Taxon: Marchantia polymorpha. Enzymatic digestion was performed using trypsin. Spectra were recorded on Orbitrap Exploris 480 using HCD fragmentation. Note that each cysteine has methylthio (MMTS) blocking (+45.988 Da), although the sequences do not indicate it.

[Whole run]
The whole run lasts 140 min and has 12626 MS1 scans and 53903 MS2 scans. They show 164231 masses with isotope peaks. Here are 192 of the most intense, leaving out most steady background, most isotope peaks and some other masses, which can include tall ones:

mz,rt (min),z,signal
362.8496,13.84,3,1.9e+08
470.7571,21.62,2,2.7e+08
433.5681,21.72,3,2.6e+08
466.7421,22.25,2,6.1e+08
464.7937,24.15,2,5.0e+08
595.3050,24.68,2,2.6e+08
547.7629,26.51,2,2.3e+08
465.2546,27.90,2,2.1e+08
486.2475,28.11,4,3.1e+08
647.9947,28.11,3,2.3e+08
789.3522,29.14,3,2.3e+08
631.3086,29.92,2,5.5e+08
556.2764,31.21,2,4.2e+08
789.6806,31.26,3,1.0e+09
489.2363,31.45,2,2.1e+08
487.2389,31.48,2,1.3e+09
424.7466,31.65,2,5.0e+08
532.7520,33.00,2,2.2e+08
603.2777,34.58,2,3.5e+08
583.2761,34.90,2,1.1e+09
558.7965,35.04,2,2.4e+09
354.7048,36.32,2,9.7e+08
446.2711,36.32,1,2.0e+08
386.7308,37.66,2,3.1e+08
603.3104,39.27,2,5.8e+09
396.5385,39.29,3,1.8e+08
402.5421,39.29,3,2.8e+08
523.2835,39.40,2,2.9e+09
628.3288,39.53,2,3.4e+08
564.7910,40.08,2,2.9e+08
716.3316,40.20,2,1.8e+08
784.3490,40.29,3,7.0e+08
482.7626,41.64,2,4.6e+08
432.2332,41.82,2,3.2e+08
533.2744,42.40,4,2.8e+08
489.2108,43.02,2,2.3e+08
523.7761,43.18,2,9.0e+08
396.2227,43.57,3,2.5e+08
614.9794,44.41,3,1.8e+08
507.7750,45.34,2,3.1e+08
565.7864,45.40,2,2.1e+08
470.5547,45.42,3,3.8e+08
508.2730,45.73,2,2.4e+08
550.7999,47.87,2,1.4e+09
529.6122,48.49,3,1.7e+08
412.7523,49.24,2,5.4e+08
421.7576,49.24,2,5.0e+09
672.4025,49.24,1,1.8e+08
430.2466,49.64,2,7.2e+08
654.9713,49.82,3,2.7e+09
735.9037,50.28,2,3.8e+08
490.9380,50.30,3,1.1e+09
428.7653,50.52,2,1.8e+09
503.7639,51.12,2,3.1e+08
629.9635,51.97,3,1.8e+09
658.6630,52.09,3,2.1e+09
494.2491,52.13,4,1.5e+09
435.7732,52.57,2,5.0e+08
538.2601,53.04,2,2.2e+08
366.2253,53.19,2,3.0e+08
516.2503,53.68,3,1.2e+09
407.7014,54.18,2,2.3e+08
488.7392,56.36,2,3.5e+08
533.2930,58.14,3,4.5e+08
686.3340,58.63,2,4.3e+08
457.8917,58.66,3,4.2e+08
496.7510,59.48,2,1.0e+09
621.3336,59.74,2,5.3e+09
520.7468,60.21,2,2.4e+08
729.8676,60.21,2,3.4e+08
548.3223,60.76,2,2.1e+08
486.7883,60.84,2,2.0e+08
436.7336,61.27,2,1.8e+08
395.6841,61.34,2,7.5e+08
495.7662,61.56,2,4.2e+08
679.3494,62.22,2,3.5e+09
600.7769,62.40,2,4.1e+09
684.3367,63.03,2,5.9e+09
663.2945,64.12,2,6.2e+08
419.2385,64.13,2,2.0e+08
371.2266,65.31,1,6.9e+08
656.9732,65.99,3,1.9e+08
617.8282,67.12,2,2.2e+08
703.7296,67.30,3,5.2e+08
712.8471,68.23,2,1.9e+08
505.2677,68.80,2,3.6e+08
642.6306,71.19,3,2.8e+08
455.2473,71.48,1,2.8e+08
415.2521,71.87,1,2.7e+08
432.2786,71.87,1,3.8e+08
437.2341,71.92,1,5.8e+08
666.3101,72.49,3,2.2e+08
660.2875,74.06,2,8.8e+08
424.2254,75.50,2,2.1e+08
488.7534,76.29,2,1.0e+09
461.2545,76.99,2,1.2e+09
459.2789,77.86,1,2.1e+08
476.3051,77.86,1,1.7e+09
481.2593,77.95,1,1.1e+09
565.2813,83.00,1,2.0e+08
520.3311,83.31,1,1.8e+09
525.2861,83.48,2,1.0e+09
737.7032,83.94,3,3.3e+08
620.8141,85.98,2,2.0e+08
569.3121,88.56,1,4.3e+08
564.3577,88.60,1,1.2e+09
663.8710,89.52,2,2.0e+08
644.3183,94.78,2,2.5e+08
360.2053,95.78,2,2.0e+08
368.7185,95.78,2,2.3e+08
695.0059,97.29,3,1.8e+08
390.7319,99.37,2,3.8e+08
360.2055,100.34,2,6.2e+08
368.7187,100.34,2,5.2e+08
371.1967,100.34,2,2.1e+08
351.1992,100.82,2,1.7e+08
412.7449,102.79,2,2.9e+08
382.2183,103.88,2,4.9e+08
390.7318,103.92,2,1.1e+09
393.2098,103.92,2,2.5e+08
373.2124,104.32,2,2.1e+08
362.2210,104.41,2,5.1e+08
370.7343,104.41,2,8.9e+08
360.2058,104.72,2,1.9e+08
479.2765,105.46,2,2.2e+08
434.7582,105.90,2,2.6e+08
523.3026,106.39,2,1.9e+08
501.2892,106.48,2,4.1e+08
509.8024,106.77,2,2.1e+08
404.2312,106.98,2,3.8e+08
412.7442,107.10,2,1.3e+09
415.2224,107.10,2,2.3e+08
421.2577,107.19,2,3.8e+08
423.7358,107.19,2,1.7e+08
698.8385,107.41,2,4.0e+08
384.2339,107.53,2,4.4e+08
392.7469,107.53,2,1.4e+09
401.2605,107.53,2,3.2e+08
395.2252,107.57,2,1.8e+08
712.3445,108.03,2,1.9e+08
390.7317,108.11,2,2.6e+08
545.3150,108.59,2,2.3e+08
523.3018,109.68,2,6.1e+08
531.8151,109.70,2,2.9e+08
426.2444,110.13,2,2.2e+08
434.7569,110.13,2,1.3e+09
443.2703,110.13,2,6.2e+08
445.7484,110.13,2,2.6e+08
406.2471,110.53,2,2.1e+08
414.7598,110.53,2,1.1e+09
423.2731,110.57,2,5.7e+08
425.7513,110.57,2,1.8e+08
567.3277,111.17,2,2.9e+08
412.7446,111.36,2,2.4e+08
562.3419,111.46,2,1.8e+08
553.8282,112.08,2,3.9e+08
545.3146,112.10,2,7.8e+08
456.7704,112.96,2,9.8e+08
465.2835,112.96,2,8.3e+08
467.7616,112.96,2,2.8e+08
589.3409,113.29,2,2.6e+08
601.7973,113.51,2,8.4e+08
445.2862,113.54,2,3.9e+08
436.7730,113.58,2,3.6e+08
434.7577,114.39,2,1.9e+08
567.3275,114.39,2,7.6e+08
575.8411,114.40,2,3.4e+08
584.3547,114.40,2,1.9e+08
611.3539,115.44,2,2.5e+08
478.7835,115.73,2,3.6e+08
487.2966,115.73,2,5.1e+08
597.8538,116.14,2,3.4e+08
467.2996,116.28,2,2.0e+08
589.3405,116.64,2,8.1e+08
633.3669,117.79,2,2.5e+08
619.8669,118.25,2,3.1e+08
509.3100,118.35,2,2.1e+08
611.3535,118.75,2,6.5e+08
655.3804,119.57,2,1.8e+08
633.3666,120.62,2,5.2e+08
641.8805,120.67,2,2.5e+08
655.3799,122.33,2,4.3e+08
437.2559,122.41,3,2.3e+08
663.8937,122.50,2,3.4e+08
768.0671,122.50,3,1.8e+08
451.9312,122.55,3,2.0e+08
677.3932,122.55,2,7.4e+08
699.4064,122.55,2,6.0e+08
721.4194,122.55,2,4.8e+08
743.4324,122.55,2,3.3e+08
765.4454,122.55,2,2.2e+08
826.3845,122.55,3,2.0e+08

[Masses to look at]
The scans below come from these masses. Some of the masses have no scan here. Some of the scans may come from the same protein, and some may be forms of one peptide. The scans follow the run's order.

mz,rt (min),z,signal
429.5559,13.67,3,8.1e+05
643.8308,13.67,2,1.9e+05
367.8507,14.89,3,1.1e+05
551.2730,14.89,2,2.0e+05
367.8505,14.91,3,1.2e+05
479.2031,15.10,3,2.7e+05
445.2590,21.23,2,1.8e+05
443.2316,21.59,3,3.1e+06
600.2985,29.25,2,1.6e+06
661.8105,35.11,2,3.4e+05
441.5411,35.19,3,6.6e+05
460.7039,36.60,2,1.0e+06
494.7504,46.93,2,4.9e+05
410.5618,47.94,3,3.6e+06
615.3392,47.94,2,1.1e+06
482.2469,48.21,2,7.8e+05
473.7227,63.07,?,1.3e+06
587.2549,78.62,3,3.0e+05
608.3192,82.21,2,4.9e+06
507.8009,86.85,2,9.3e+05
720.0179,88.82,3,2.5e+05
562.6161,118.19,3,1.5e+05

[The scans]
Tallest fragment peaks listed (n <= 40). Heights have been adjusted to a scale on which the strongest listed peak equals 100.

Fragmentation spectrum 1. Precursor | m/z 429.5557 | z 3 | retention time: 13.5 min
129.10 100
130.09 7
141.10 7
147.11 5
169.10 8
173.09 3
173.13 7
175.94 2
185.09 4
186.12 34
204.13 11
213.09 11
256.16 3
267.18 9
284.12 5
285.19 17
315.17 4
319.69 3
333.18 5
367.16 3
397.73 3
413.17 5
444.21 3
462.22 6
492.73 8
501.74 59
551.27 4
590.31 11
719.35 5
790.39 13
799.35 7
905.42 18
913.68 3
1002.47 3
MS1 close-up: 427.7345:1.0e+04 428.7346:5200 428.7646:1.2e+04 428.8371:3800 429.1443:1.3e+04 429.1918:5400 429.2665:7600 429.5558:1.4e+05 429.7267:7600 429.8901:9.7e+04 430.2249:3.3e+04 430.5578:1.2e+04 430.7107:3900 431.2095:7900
Fragment annotation:
m/z 129.10: y1-18
m/z 130.09: y1-17
m/z 147.11: y1
m/z 169.10: b2-17
m/z 185.09: int(PD-28)
m/z 186.12: b2
m/z 204.13: y2
m/z 213.09: int(PD)
m/z 267.18: b3-18
m/z 284.12: int(PDA)
m/z 285.19: b3
m/z 315.17: y3-18
m/z 333.18: y3
m/z 413.17: int(PDAE)
m/z 444.21: y4-18
m/z 462.22: y4
m/z 492.73: y9-18(2+)
m/z 501.74: y9(2+)
m/z 551.27: y10(2+)
m/z 590.31: y5
m/z 719.35: y6
m/z 790.39: y7
m/z 905.42: y8
m/z 1002.47: y9
Proposed peptides:
#1 GKVPDAEKEEGK [99%]

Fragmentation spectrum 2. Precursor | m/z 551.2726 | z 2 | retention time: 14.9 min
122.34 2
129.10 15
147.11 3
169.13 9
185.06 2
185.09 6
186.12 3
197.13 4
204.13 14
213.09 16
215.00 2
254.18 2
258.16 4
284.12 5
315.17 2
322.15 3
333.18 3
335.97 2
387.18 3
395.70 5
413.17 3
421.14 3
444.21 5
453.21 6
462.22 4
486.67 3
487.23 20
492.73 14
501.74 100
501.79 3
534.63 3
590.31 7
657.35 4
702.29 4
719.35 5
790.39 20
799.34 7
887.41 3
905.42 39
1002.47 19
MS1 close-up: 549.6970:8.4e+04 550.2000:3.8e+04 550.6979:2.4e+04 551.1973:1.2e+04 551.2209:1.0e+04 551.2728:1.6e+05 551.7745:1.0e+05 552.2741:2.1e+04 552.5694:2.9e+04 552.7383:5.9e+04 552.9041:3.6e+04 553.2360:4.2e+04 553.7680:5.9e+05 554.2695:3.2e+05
Relative to scan 1, this peptide measures about 185.11 Da lighter. Shared peaks include that scan's y3, y4, y5, y6, y7, y8, y9 and y9(2+).
Fragment annotation:
m/z 129.10: y1-18
m/z 147.11: y1
m/z 169.13: a2
m/z 185.09: int(PD-28)
m/z 186.12: y2-18
m/z 197.13: b2
m/z 204.13: y2
m/z 213.09: int(PD)
m/z 284.12: int(PDA)
m/z 315.17: y3-18
m/z 333.18: y3
m/z 387.18: y7-17(2+)
m/z 395.70: y7(2+)
m/z 413.17: int(PDAE)
m/z 444.21: y4-18
m/z 453.21: y8(2+)
m/z 462.22: y4
m/z 492.73: y9-18(2+)
m/z 501.74: y9(2+)
m/z 590.31: y5
m/z 719.35: y6
m/z 790.39: y7
m/z 887.41: y8-18
m/z 905.42: y8
m/z 1002.47: y9
Proposed peptides:
#1 VPDAEKEEGK [99%]

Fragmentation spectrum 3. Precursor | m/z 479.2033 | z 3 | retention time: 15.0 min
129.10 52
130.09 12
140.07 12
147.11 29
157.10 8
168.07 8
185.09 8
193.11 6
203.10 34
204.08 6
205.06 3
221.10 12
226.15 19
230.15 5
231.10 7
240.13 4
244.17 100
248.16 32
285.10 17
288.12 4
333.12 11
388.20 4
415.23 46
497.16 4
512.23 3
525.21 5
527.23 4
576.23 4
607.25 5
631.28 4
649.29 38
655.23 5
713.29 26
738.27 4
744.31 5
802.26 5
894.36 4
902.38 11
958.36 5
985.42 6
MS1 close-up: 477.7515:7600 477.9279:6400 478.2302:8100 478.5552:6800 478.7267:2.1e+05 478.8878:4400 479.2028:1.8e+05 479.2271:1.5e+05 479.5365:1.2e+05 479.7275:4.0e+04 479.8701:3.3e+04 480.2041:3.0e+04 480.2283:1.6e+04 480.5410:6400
Fragment annotation:
m/z 129.10: y1-18
m/z 130.09: y1-17
m/z 147.11: y1
m/z 203.10: a2
m/z 230.15: y2-18
m/z 231.10: b2
m/z 248.16: y2
m/z 288.12: b3
m/z 497.16: int(HDED)
m/z 525.21: y9(2+)
m/z 607.25: y5
m/z 744.31: y6
m/z 902.38: y8
m/z 985.42: y9-64
Proposed peptides:
#1 TEGVM[Oxidation]GTHDEDTK [98%]

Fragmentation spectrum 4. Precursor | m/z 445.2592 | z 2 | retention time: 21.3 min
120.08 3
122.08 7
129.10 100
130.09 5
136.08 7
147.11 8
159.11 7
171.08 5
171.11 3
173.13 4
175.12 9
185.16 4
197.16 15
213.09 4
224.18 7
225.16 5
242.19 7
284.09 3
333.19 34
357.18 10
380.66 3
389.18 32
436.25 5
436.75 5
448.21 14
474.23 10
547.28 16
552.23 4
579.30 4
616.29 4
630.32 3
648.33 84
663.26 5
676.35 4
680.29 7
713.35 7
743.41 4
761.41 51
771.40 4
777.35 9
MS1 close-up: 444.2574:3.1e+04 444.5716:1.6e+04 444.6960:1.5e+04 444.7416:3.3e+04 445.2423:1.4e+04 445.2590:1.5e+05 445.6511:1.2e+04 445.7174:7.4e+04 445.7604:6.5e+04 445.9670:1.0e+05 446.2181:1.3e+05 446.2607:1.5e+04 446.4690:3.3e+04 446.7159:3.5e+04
Fragment annotation:
m/z 175.12: y1
m/z 224.18: b2-18
m/z 225.16: b2-17
m/z 242.19: b2
m/z 333.19: y3
m/z 436.25: p-18(2+)
m/z 436.75: p-17(2+)
m/z 448.21: y4
m/z 547.28: y5
m/z 630.32: y6-18
m/z 648.33: y6
m/z 743.41: y7-18
m/z 761.41: y7
Proposed peptides:
#1 KLTVDTGR [99%]

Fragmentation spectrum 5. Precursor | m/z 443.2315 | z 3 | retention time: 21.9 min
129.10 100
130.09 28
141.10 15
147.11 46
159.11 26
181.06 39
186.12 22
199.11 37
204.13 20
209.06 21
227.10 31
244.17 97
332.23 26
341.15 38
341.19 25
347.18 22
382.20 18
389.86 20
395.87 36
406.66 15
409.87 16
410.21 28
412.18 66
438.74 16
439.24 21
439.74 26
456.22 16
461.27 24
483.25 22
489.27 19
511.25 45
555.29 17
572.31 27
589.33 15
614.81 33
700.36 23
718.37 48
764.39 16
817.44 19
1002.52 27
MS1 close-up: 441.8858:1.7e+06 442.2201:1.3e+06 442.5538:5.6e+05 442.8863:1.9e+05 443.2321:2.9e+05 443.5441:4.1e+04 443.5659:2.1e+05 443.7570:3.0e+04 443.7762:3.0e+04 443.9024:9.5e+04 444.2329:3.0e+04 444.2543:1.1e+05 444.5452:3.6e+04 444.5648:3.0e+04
Fragment annotation:
m/z 129.10: y1-18
m/z 130.09: y1-17
m/z 147.11: y1
m/z 332.23: y3
m/z 341.15: int(PEN)
m/z 410.21: y11(3+)
m/z 412.18: int(PENA)
m/z 461.27: y4
m/z 483.25: a5
m/z 511.25: b5
m/z 572.31: y5-17
m/z 589.33: y5
m/z 614.81: y11(2+)
m/z 700.36: y6-18
m/z 718.37: y6
m/z 817.44: y7
m/z 1002.52: y9
Proposed peptides:
#1 VPENAVEQEGKK [99%]

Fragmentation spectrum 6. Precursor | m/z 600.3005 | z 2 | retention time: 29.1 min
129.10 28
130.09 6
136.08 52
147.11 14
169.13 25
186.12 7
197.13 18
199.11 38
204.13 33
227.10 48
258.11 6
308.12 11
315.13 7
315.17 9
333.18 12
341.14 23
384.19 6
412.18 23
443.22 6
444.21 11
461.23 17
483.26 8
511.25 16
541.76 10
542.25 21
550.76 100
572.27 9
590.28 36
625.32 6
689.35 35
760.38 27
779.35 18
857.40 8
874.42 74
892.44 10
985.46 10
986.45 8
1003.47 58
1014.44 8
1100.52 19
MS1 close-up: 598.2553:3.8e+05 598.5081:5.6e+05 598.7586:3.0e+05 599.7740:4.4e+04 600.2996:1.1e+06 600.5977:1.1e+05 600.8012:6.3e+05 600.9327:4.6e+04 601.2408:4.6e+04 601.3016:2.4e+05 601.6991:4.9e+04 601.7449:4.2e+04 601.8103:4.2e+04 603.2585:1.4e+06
Relative to scan 5, the neutral mass is about 128.09 Da lighter. The peaks in common include that scan's b5 and y1. Shifted by that mass: scan 5's y4 to 333.18 (y3 here), y5 to 461.23 (y4 here), y6 to 590.28 (y5 here), y7 to 689.35 (y6 here), y9 to 874.42 (y8 here).
Fragment annotation:
m/z 129.10: y1-18
m/z 130.09: y1-17
m/z 147.11: y1
m/z 169.13: a2
m/z 186.12: y2-18
m/z 197.13: b2
m/z 199.11: int(PE-28)
m/z 204.13: y2
m/z 227.10: int(PE)
m/z 258.11: int(EQ)
m/z 315.13: int(ENA)
m/z 315.17: y3-18
m/z 333.18: y3
m/z 341.14: int(PEN)
m/z 412.18: int(PENA)
m/z 443.22: y4-18
m/z 444.21: y4-17
m/z 461.23: y4
m/z 483.26: a5
m/z 511.25: b5
m/z 541.76: y10-18(2+)
m/z 542.25: y10-17(2+)
m/z 550.76: y10(2+)
m/z 572.27: y5-18
m/z 590.28: y5
m/z 689.35: y6
m/z 760.38: y7
m/z 857.40: y8-17
m/z 874.42: y8
m/z 985.46: y9-18
m/z 986.45: y9-17
m/z 1003.47: y9
m/z 1100.52: y10
Proposed peptides:
#1 VPENAVEQEGK [99%]

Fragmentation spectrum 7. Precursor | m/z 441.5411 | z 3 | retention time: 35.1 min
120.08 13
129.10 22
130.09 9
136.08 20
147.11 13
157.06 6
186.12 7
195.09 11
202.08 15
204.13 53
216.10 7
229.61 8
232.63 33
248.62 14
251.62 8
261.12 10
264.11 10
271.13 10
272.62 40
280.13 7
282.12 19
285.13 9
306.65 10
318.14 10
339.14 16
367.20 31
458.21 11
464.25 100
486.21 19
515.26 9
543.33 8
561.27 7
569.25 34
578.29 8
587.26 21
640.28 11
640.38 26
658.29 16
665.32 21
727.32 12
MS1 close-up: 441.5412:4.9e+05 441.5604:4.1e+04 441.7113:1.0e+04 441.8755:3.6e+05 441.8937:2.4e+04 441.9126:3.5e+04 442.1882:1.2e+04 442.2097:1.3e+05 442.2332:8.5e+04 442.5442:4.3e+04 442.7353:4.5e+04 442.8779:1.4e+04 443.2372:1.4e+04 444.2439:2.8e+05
Fragment annotation:
m/z 120.08: Imm-F
m/z 129.10: y1-18
m/z 130.09: y1-17
m/z 136.08: Imm-Y
m/z 147.11: y1
m/z 186.12: y2-18
m/z 195.09: int(GH)
m/z 202.08: int(SN)
m/z 204.13: y2
m/z 232.63: y4(2+)
m/z 261.12: int(PY)
m/z 264.11: b3-18
m/z 282.12: b3
m/z 285.13: b6-18(2+)
m/z 318.14: int(PYG)
m/z 339.14: b4
m/z 367.20: y3
m/z 458.21: a5
m/z 464.25: y4
m/z 486.21: b5
m/z 561.27: y5-17
m/z 569.25: b6-18
m/z 578.29: y5
m/z 587.26: b6
m/z 640.28: b7-18
m/z 658.29: b7
m/z 665.32: y6
m/z 727.32: b8-18
Proposed peptides:
#1 SGHGFTASNPYGK [99%]

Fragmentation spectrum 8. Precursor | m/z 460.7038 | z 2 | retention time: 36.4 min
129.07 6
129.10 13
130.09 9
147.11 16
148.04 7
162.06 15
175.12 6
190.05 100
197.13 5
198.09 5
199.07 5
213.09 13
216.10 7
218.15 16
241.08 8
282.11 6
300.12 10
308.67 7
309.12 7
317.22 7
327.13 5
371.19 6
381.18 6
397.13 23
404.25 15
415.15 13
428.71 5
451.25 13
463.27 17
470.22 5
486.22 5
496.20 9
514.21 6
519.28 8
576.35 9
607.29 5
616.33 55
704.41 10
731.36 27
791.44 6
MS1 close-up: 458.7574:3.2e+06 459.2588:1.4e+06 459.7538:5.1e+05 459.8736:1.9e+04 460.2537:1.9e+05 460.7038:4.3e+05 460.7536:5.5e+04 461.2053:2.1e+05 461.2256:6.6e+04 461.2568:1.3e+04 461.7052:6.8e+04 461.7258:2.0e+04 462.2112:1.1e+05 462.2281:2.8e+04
Fragment annotation:
m/z 129.10: y1-18
m/z 130.09: y1-17
m/z 147.11: y1
m/z 162.06: a1
m/z 190.05: b1
m/z 213.09: int(DP)
m/z 218.15: y2
m/z 241.08: b2-64
m/z 282.11: int(PDS-18)
m/z 300.12: int(PDS)
m/z 308.67: y6(2+)
m/z 317.22: y3
m/z 404.25: y4
m/z 415.15: int(DPDS)
m/z 428.71: p-64(2+)
m/z 470.22: int(PDSVA)
m/z 519.28: y5
m/z 616.33: y6
m/z 731.36: y7
Proposed peptides:
#1 [Acetyl]-M[Oxidation]DPDSVAK [99%]

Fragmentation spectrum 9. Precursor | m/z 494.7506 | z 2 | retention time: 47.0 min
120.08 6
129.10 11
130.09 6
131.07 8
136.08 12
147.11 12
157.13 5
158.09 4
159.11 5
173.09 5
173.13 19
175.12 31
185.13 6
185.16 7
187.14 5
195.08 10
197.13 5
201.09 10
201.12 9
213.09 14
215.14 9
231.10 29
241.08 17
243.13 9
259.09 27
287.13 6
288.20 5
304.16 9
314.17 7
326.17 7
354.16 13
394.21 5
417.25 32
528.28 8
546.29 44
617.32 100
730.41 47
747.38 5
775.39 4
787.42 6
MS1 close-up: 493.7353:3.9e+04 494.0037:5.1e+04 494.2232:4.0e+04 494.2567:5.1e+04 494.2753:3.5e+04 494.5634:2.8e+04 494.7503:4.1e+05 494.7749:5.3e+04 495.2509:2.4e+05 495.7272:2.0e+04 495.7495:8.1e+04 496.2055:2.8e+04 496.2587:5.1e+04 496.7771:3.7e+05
Fragment annotation:
m/z 157.13: int(IA-28)
m/z 158.09: y1-17
m/z 173.09: int(AE-28)
m/z 175.12: y1
m/z 185.13: int(IA)
m/z 201.09: int(AE)
m/z 215.14: int(EI-28)
m/z 231.10: a2
m/z 241.08: b2-18
m/z 243.13: int(EI)
m/z 259.09: b2
m/z 287.13: y2-17
m/z 304.16: y2
m/z 314.17: int(EIA)
m/z 354.16: b3-18
m/z 417.25: y3
m/z 528.28: y4-18
m/z 546.29: y4
m/z 617.32: y5
m/z 730.41: y6
Proposed peptides:
#1 EEIAEIER [99%]

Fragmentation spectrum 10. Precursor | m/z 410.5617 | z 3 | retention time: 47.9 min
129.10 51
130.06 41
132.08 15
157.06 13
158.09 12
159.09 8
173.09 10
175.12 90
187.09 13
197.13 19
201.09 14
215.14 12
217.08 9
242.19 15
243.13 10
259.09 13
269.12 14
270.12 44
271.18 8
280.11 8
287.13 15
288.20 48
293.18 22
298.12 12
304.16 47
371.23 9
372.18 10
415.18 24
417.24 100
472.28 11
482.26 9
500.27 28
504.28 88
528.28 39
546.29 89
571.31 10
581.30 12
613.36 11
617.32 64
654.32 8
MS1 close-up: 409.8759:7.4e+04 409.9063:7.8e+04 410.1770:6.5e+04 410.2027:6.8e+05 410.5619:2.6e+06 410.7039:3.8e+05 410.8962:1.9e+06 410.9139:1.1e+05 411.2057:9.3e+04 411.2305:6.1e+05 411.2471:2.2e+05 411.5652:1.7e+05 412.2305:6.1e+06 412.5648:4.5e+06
Relative to scan 9, the neutral mass is about 241.18 Da heavier. Shared peaks include that scan's y1, y2, y3, y4 and y5. Shifted by that mass: that scan's b2 to 500.27 (b4 here).
Fragment annotation:
m/z 158.09: y1-17
m/z 173.09: int(AE-28)
m/z 175.12: y1
m/z 201.09: int(AE)
m/z 215.14: int(EI-28)
m/z 242.19: b2
m/z 243.13: int(EI)
m/z 259.09: int(EE)
m/z 287.13: y2-17
m/z 304.16: y2
m/z 371.23: b3
m/z 372.18: int(EEI)
m/z 417.24: y3
m/z 472.28: a4
m/z 482.26: b4-18
m/z 500.27: b4
m/z 528.28: y4-18
m/z 546.29: y4
m/z 613.36: b5
m/z 617.32: y5
Proposed peptides:
#1 LKEEIAEIER [99%]

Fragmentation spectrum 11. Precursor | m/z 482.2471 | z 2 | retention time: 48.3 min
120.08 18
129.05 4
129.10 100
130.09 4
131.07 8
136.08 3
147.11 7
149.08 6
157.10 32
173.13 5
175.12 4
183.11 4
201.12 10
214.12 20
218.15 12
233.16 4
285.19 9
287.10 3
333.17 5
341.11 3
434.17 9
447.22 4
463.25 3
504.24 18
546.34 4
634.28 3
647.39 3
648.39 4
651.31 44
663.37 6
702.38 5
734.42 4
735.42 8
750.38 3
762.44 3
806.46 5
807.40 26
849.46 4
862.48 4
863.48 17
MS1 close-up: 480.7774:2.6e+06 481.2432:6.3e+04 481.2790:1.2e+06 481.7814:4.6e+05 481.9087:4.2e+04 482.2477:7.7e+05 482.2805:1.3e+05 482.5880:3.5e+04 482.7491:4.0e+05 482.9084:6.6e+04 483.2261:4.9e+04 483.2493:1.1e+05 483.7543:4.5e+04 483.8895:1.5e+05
Fragment annotation:
m/z 120.08: Imm-F
m/z 129.10: a2
m/z 130.09: y1-17
m/z 147.11: y1
m/z 157.10: b2
m/z 201.12: y2-17
m/z 214.12: b3
m/z 218.15: y2
m/z 287.10: int(GND)
m/z 333.17: y3
m/z 434.17: int(FGND)
m/z 447.22: y4
m/z 504.24: y5
m/z 634.28: y6-17
m/z 651.31: y6
m/z 750.38: y7
m/z 807.40: y8
Proposed peptides:
#1 GVGVFGNDAK [99%]

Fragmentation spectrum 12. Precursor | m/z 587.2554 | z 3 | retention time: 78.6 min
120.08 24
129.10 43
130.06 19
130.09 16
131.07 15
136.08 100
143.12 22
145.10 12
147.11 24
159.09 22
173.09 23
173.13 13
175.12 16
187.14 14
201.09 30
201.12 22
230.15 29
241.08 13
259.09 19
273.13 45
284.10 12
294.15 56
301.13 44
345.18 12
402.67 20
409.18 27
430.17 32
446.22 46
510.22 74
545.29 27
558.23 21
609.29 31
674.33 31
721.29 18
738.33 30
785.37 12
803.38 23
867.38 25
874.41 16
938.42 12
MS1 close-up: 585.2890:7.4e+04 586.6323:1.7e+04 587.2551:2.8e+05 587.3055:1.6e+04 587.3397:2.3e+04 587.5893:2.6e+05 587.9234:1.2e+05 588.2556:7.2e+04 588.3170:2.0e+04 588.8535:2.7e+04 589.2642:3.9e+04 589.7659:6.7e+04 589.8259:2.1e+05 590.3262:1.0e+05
Fragment annotation:
m/z 129.10: y1-18
m/z 130.09: y1-17
m/z 136.08: Imm-Y
m/z 145.10: int(TA-28)
m/z 147.11: y1
m/z 159.09: Imm-W
m/z 173.09: int(TA)
m/z 173.13: int(VT-28)
m/z 201.09: int(AE)
m/z 201.12: int(VT)
m/z 230.15: y2-64
m/z 241.08: int(EE-18)
m/z 259.09: int(EE)
m/z 273.13: a2
m/z 284.10: b2-17
m/z 294.15: y2
m/z 301.13: b2
m/z 345.18: y3-64
m/z 409.18: y3
m/z 430.17: b3
m/z 446.22: y4-64
m/z 510.22: y4
m/z 545.29: y5-64
m/z 558.23: b4
m/z 609.29: y5
m/z 674.33: y6-64
m/z 721.29: b5
m/z 738.33: y6
m/z 803.38: y7-64
m/z 867.38: y7
m/z 874.41: y8-64
m/z 938.42: y8
Proposed peptides:
#1 NWEQYTAEEVTDM[Oxidation]K [99%]

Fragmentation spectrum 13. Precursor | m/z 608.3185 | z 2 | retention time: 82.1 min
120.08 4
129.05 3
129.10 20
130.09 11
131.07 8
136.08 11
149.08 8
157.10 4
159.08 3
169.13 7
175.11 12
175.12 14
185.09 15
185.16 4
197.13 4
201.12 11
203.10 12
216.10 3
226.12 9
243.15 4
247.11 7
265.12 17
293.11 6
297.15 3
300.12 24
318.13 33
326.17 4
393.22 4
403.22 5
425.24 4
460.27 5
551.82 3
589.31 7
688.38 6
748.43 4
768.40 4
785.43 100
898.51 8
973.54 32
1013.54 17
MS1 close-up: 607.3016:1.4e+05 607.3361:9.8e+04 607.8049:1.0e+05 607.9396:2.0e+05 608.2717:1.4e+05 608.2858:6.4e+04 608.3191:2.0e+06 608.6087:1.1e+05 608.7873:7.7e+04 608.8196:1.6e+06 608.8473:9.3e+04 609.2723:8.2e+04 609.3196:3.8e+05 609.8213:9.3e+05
Fragment annotation:
m/z 169.13: int(PV-28)
m/z 175.11: a2
m/z 175.12: y1
m/z 185.09: b2-18
m/z 197.13: int(PV)
m/z 203.10: b2
m/z 300.12: b3-18
m/z 318.13: b3
m/z 326.17: int(DIP)
m/z 393.22: y6(2+)
m/z 425.24: int(DIPV)
m/z 460.27: y3
m/z 589.31: y4
m/z 688.38: y5
m/z 768.40: y6-17
m/z 785.43: y6
m/z 898.51: y7
m/z 1013.54: y8
Proposed peptides:
#1 TTDIPVEVWR [99%]

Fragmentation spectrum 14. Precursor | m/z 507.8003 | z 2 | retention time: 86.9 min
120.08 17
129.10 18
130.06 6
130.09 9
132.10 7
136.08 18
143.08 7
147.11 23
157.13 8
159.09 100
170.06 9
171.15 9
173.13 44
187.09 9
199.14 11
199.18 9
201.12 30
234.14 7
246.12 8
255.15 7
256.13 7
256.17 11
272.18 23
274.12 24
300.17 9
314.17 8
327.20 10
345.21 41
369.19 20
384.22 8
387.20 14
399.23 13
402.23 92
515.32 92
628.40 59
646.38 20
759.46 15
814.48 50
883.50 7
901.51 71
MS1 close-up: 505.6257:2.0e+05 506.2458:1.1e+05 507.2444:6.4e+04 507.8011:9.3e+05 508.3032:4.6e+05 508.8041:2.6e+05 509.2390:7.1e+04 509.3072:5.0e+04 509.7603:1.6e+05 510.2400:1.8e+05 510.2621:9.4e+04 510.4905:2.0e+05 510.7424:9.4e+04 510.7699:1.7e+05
Fragment annotation:
m/z 129.10: y1-18
m/z 130.09: y1-17
m/z 147.11: y1
m/z 159.09: Imm-W
m/z 173.13: a2
m/z 201.12: b2
m/z 246.12: int(SW-28)
m/z 256.13: int(GPT)
m/z 272.18: int(WI-28)
m/z 274.12: int(SW)
m/z 300.17: int(WI)
m/z 327.20: y3-18
m/z 345.21: y3
m/z 369.19: b3-18
m/z 384.22: y4-18
m/z 387.20: b3
m/z 399.23: y7-17(2+)
m/z 402.23: y4
m/z 515.32: y5
m/z 628.40: y6
m/z 814.48: y7
m/z 883.50: y8-18
m/z 901.51: y8
Proposed peptides:
#1 ISWILGPTK [99%]

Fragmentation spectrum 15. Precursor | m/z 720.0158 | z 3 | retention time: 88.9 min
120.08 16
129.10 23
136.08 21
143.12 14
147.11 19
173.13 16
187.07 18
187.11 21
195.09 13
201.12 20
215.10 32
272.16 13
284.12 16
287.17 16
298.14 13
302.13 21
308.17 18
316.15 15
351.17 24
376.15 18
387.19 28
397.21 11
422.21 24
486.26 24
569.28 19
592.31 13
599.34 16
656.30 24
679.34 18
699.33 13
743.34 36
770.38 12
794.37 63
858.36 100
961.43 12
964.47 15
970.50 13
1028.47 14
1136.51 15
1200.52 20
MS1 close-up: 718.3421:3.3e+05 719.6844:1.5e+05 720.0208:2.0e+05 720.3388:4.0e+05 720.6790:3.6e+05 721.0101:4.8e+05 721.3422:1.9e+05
Fragment annotation:
m/z 129.10: y1-18
m/z 136.08: Imm-Y
m/z 147.11: y1
m/z 195.09: b2
m/z 308.17: b3
m/z 699.33: b6
m/z 770.38: y7
m/z 970.50: y9
Proposed peptides:
#1 GHLMPYPYDISIDGQVSHK isolated at M+1 [75%]

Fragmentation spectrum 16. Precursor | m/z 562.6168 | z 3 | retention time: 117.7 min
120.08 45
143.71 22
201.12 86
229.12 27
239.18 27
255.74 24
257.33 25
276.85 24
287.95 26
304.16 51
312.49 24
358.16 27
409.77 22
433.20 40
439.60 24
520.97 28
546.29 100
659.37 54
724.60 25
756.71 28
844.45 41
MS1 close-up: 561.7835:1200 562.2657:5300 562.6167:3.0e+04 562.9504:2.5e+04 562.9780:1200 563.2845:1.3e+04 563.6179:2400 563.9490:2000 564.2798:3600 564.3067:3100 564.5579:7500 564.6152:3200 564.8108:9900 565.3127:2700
Fragment annotation:
m/z 201.12: a2
m/z 229.12: b2
m/z 304.16: y2
m/z 358.16: b3
m/z 433.20: y3
m/z 546.29: y4
m/z 659.37: y5
m/z 844.45: y7
Proposed peptides:
#1 DLENQLENALLEER [99%]

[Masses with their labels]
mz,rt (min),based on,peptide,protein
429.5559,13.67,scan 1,GKVPDAEKEEGK,Protein TIC 100 (A0A176VGH9)
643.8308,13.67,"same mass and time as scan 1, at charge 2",GKVPDAEKEEGK,Protein TIC 100 (A0A176VGH9)
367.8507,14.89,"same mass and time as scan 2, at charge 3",VPDAEKEEGK,Protein TIC 100 (A0A176VGH9)
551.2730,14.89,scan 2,VPDAEKEEGK,Protein TIC 100 (A0A176VGH9)
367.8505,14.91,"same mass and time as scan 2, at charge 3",VPDAEKEEGK,Protein TIC 100 (A0A176VGH9)
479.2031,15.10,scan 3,TEGVM[Oxidation]GTHDEDTK,Phospholipase D (A0A176W3I9)
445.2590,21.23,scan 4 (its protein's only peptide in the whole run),KLTVDTGR,Morc S5 domain-containing protein (A0AAF6AKD5) (rests on one peptide)
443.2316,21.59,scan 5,VPENAVEQEGKK,ATP-dependent RNA helicase (A0A176WML7)
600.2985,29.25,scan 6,VPENAVEQEGK,ATP-dependent RNA helicase (A0A176WML7)
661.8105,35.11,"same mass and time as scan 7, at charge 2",SGHGFTASNPYGK,ATP-dependent RNA helicase (A0A176WML7)
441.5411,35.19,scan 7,SGHGFTASNPYGK,ATP-dependent RNA helicase (A0A176WML7)
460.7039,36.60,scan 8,[Acetyl]-M[Oxidation]DPDSVAK,NTF2 domain-containing protein (A0A176WD17)
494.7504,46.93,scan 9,EEIAEIER,Protein TIC 100 (A0A176VGH9)
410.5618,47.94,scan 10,LKEEIAEIER,Protein TIC 100 (A0A176VGH9)
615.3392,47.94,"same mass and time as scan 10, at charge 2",LKEEIAEIER,Protein TIC 100 (A0A176VGH9)
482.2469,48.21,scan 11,GVGVFGNDAK,methionine--tRNA ligase (A0AAF6BU74)
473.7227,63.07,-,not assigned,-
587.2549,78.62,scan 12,NWEQYTAEEVTDM[Oxidation]K,Phospholipase D (A0A176W3I9)
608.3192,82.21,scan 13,TTDIPVEVWR,methionine--tRNA ligase (A0AAF6BU74)
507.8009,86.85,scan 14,ISWILGPTK,Phospholipase D (A0A176W3I9)
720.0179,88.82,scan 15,GHLMPYPYDISIDGQVSHK isolated at M+1 (uncertain),"Phospholipase D (A0A176W3I9), if the peptide is right"
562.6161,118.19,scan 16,DLENQLENALLEER,Protein TIC 100 (A0A176VGH9)

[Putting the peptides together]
- Scans 1, 2, 9, 10 and 16: 5 peptides of Protein TIC 100 (AXG93_4273s1270, A0A176VGH9). These scans cover residues 38-49, 607-616 and 633-646 of its 908 residues.
- Scans 3, 12 and 14: 3 peptides of Phospholipase D (AXG93_492s1150, A0A176W3I9). These scans cover residues 366-378, 522-530 and 837-850 of its 895 residues. Scan 15 may belong here too.
- Scans 5, 6 and 7: 3 peptides of ATP-dependent RNA helicase (AXG93_4875s1170, A0A176WML7). These scans cover residues 98-109 and 606-618 of its 630 residues.
- Scans 11 and 13: 2 peptides of methionine--tRNA ligase (Mp_6g20530, A0AAF6BU74). These scans cover residues 379-398 of its 825 residues.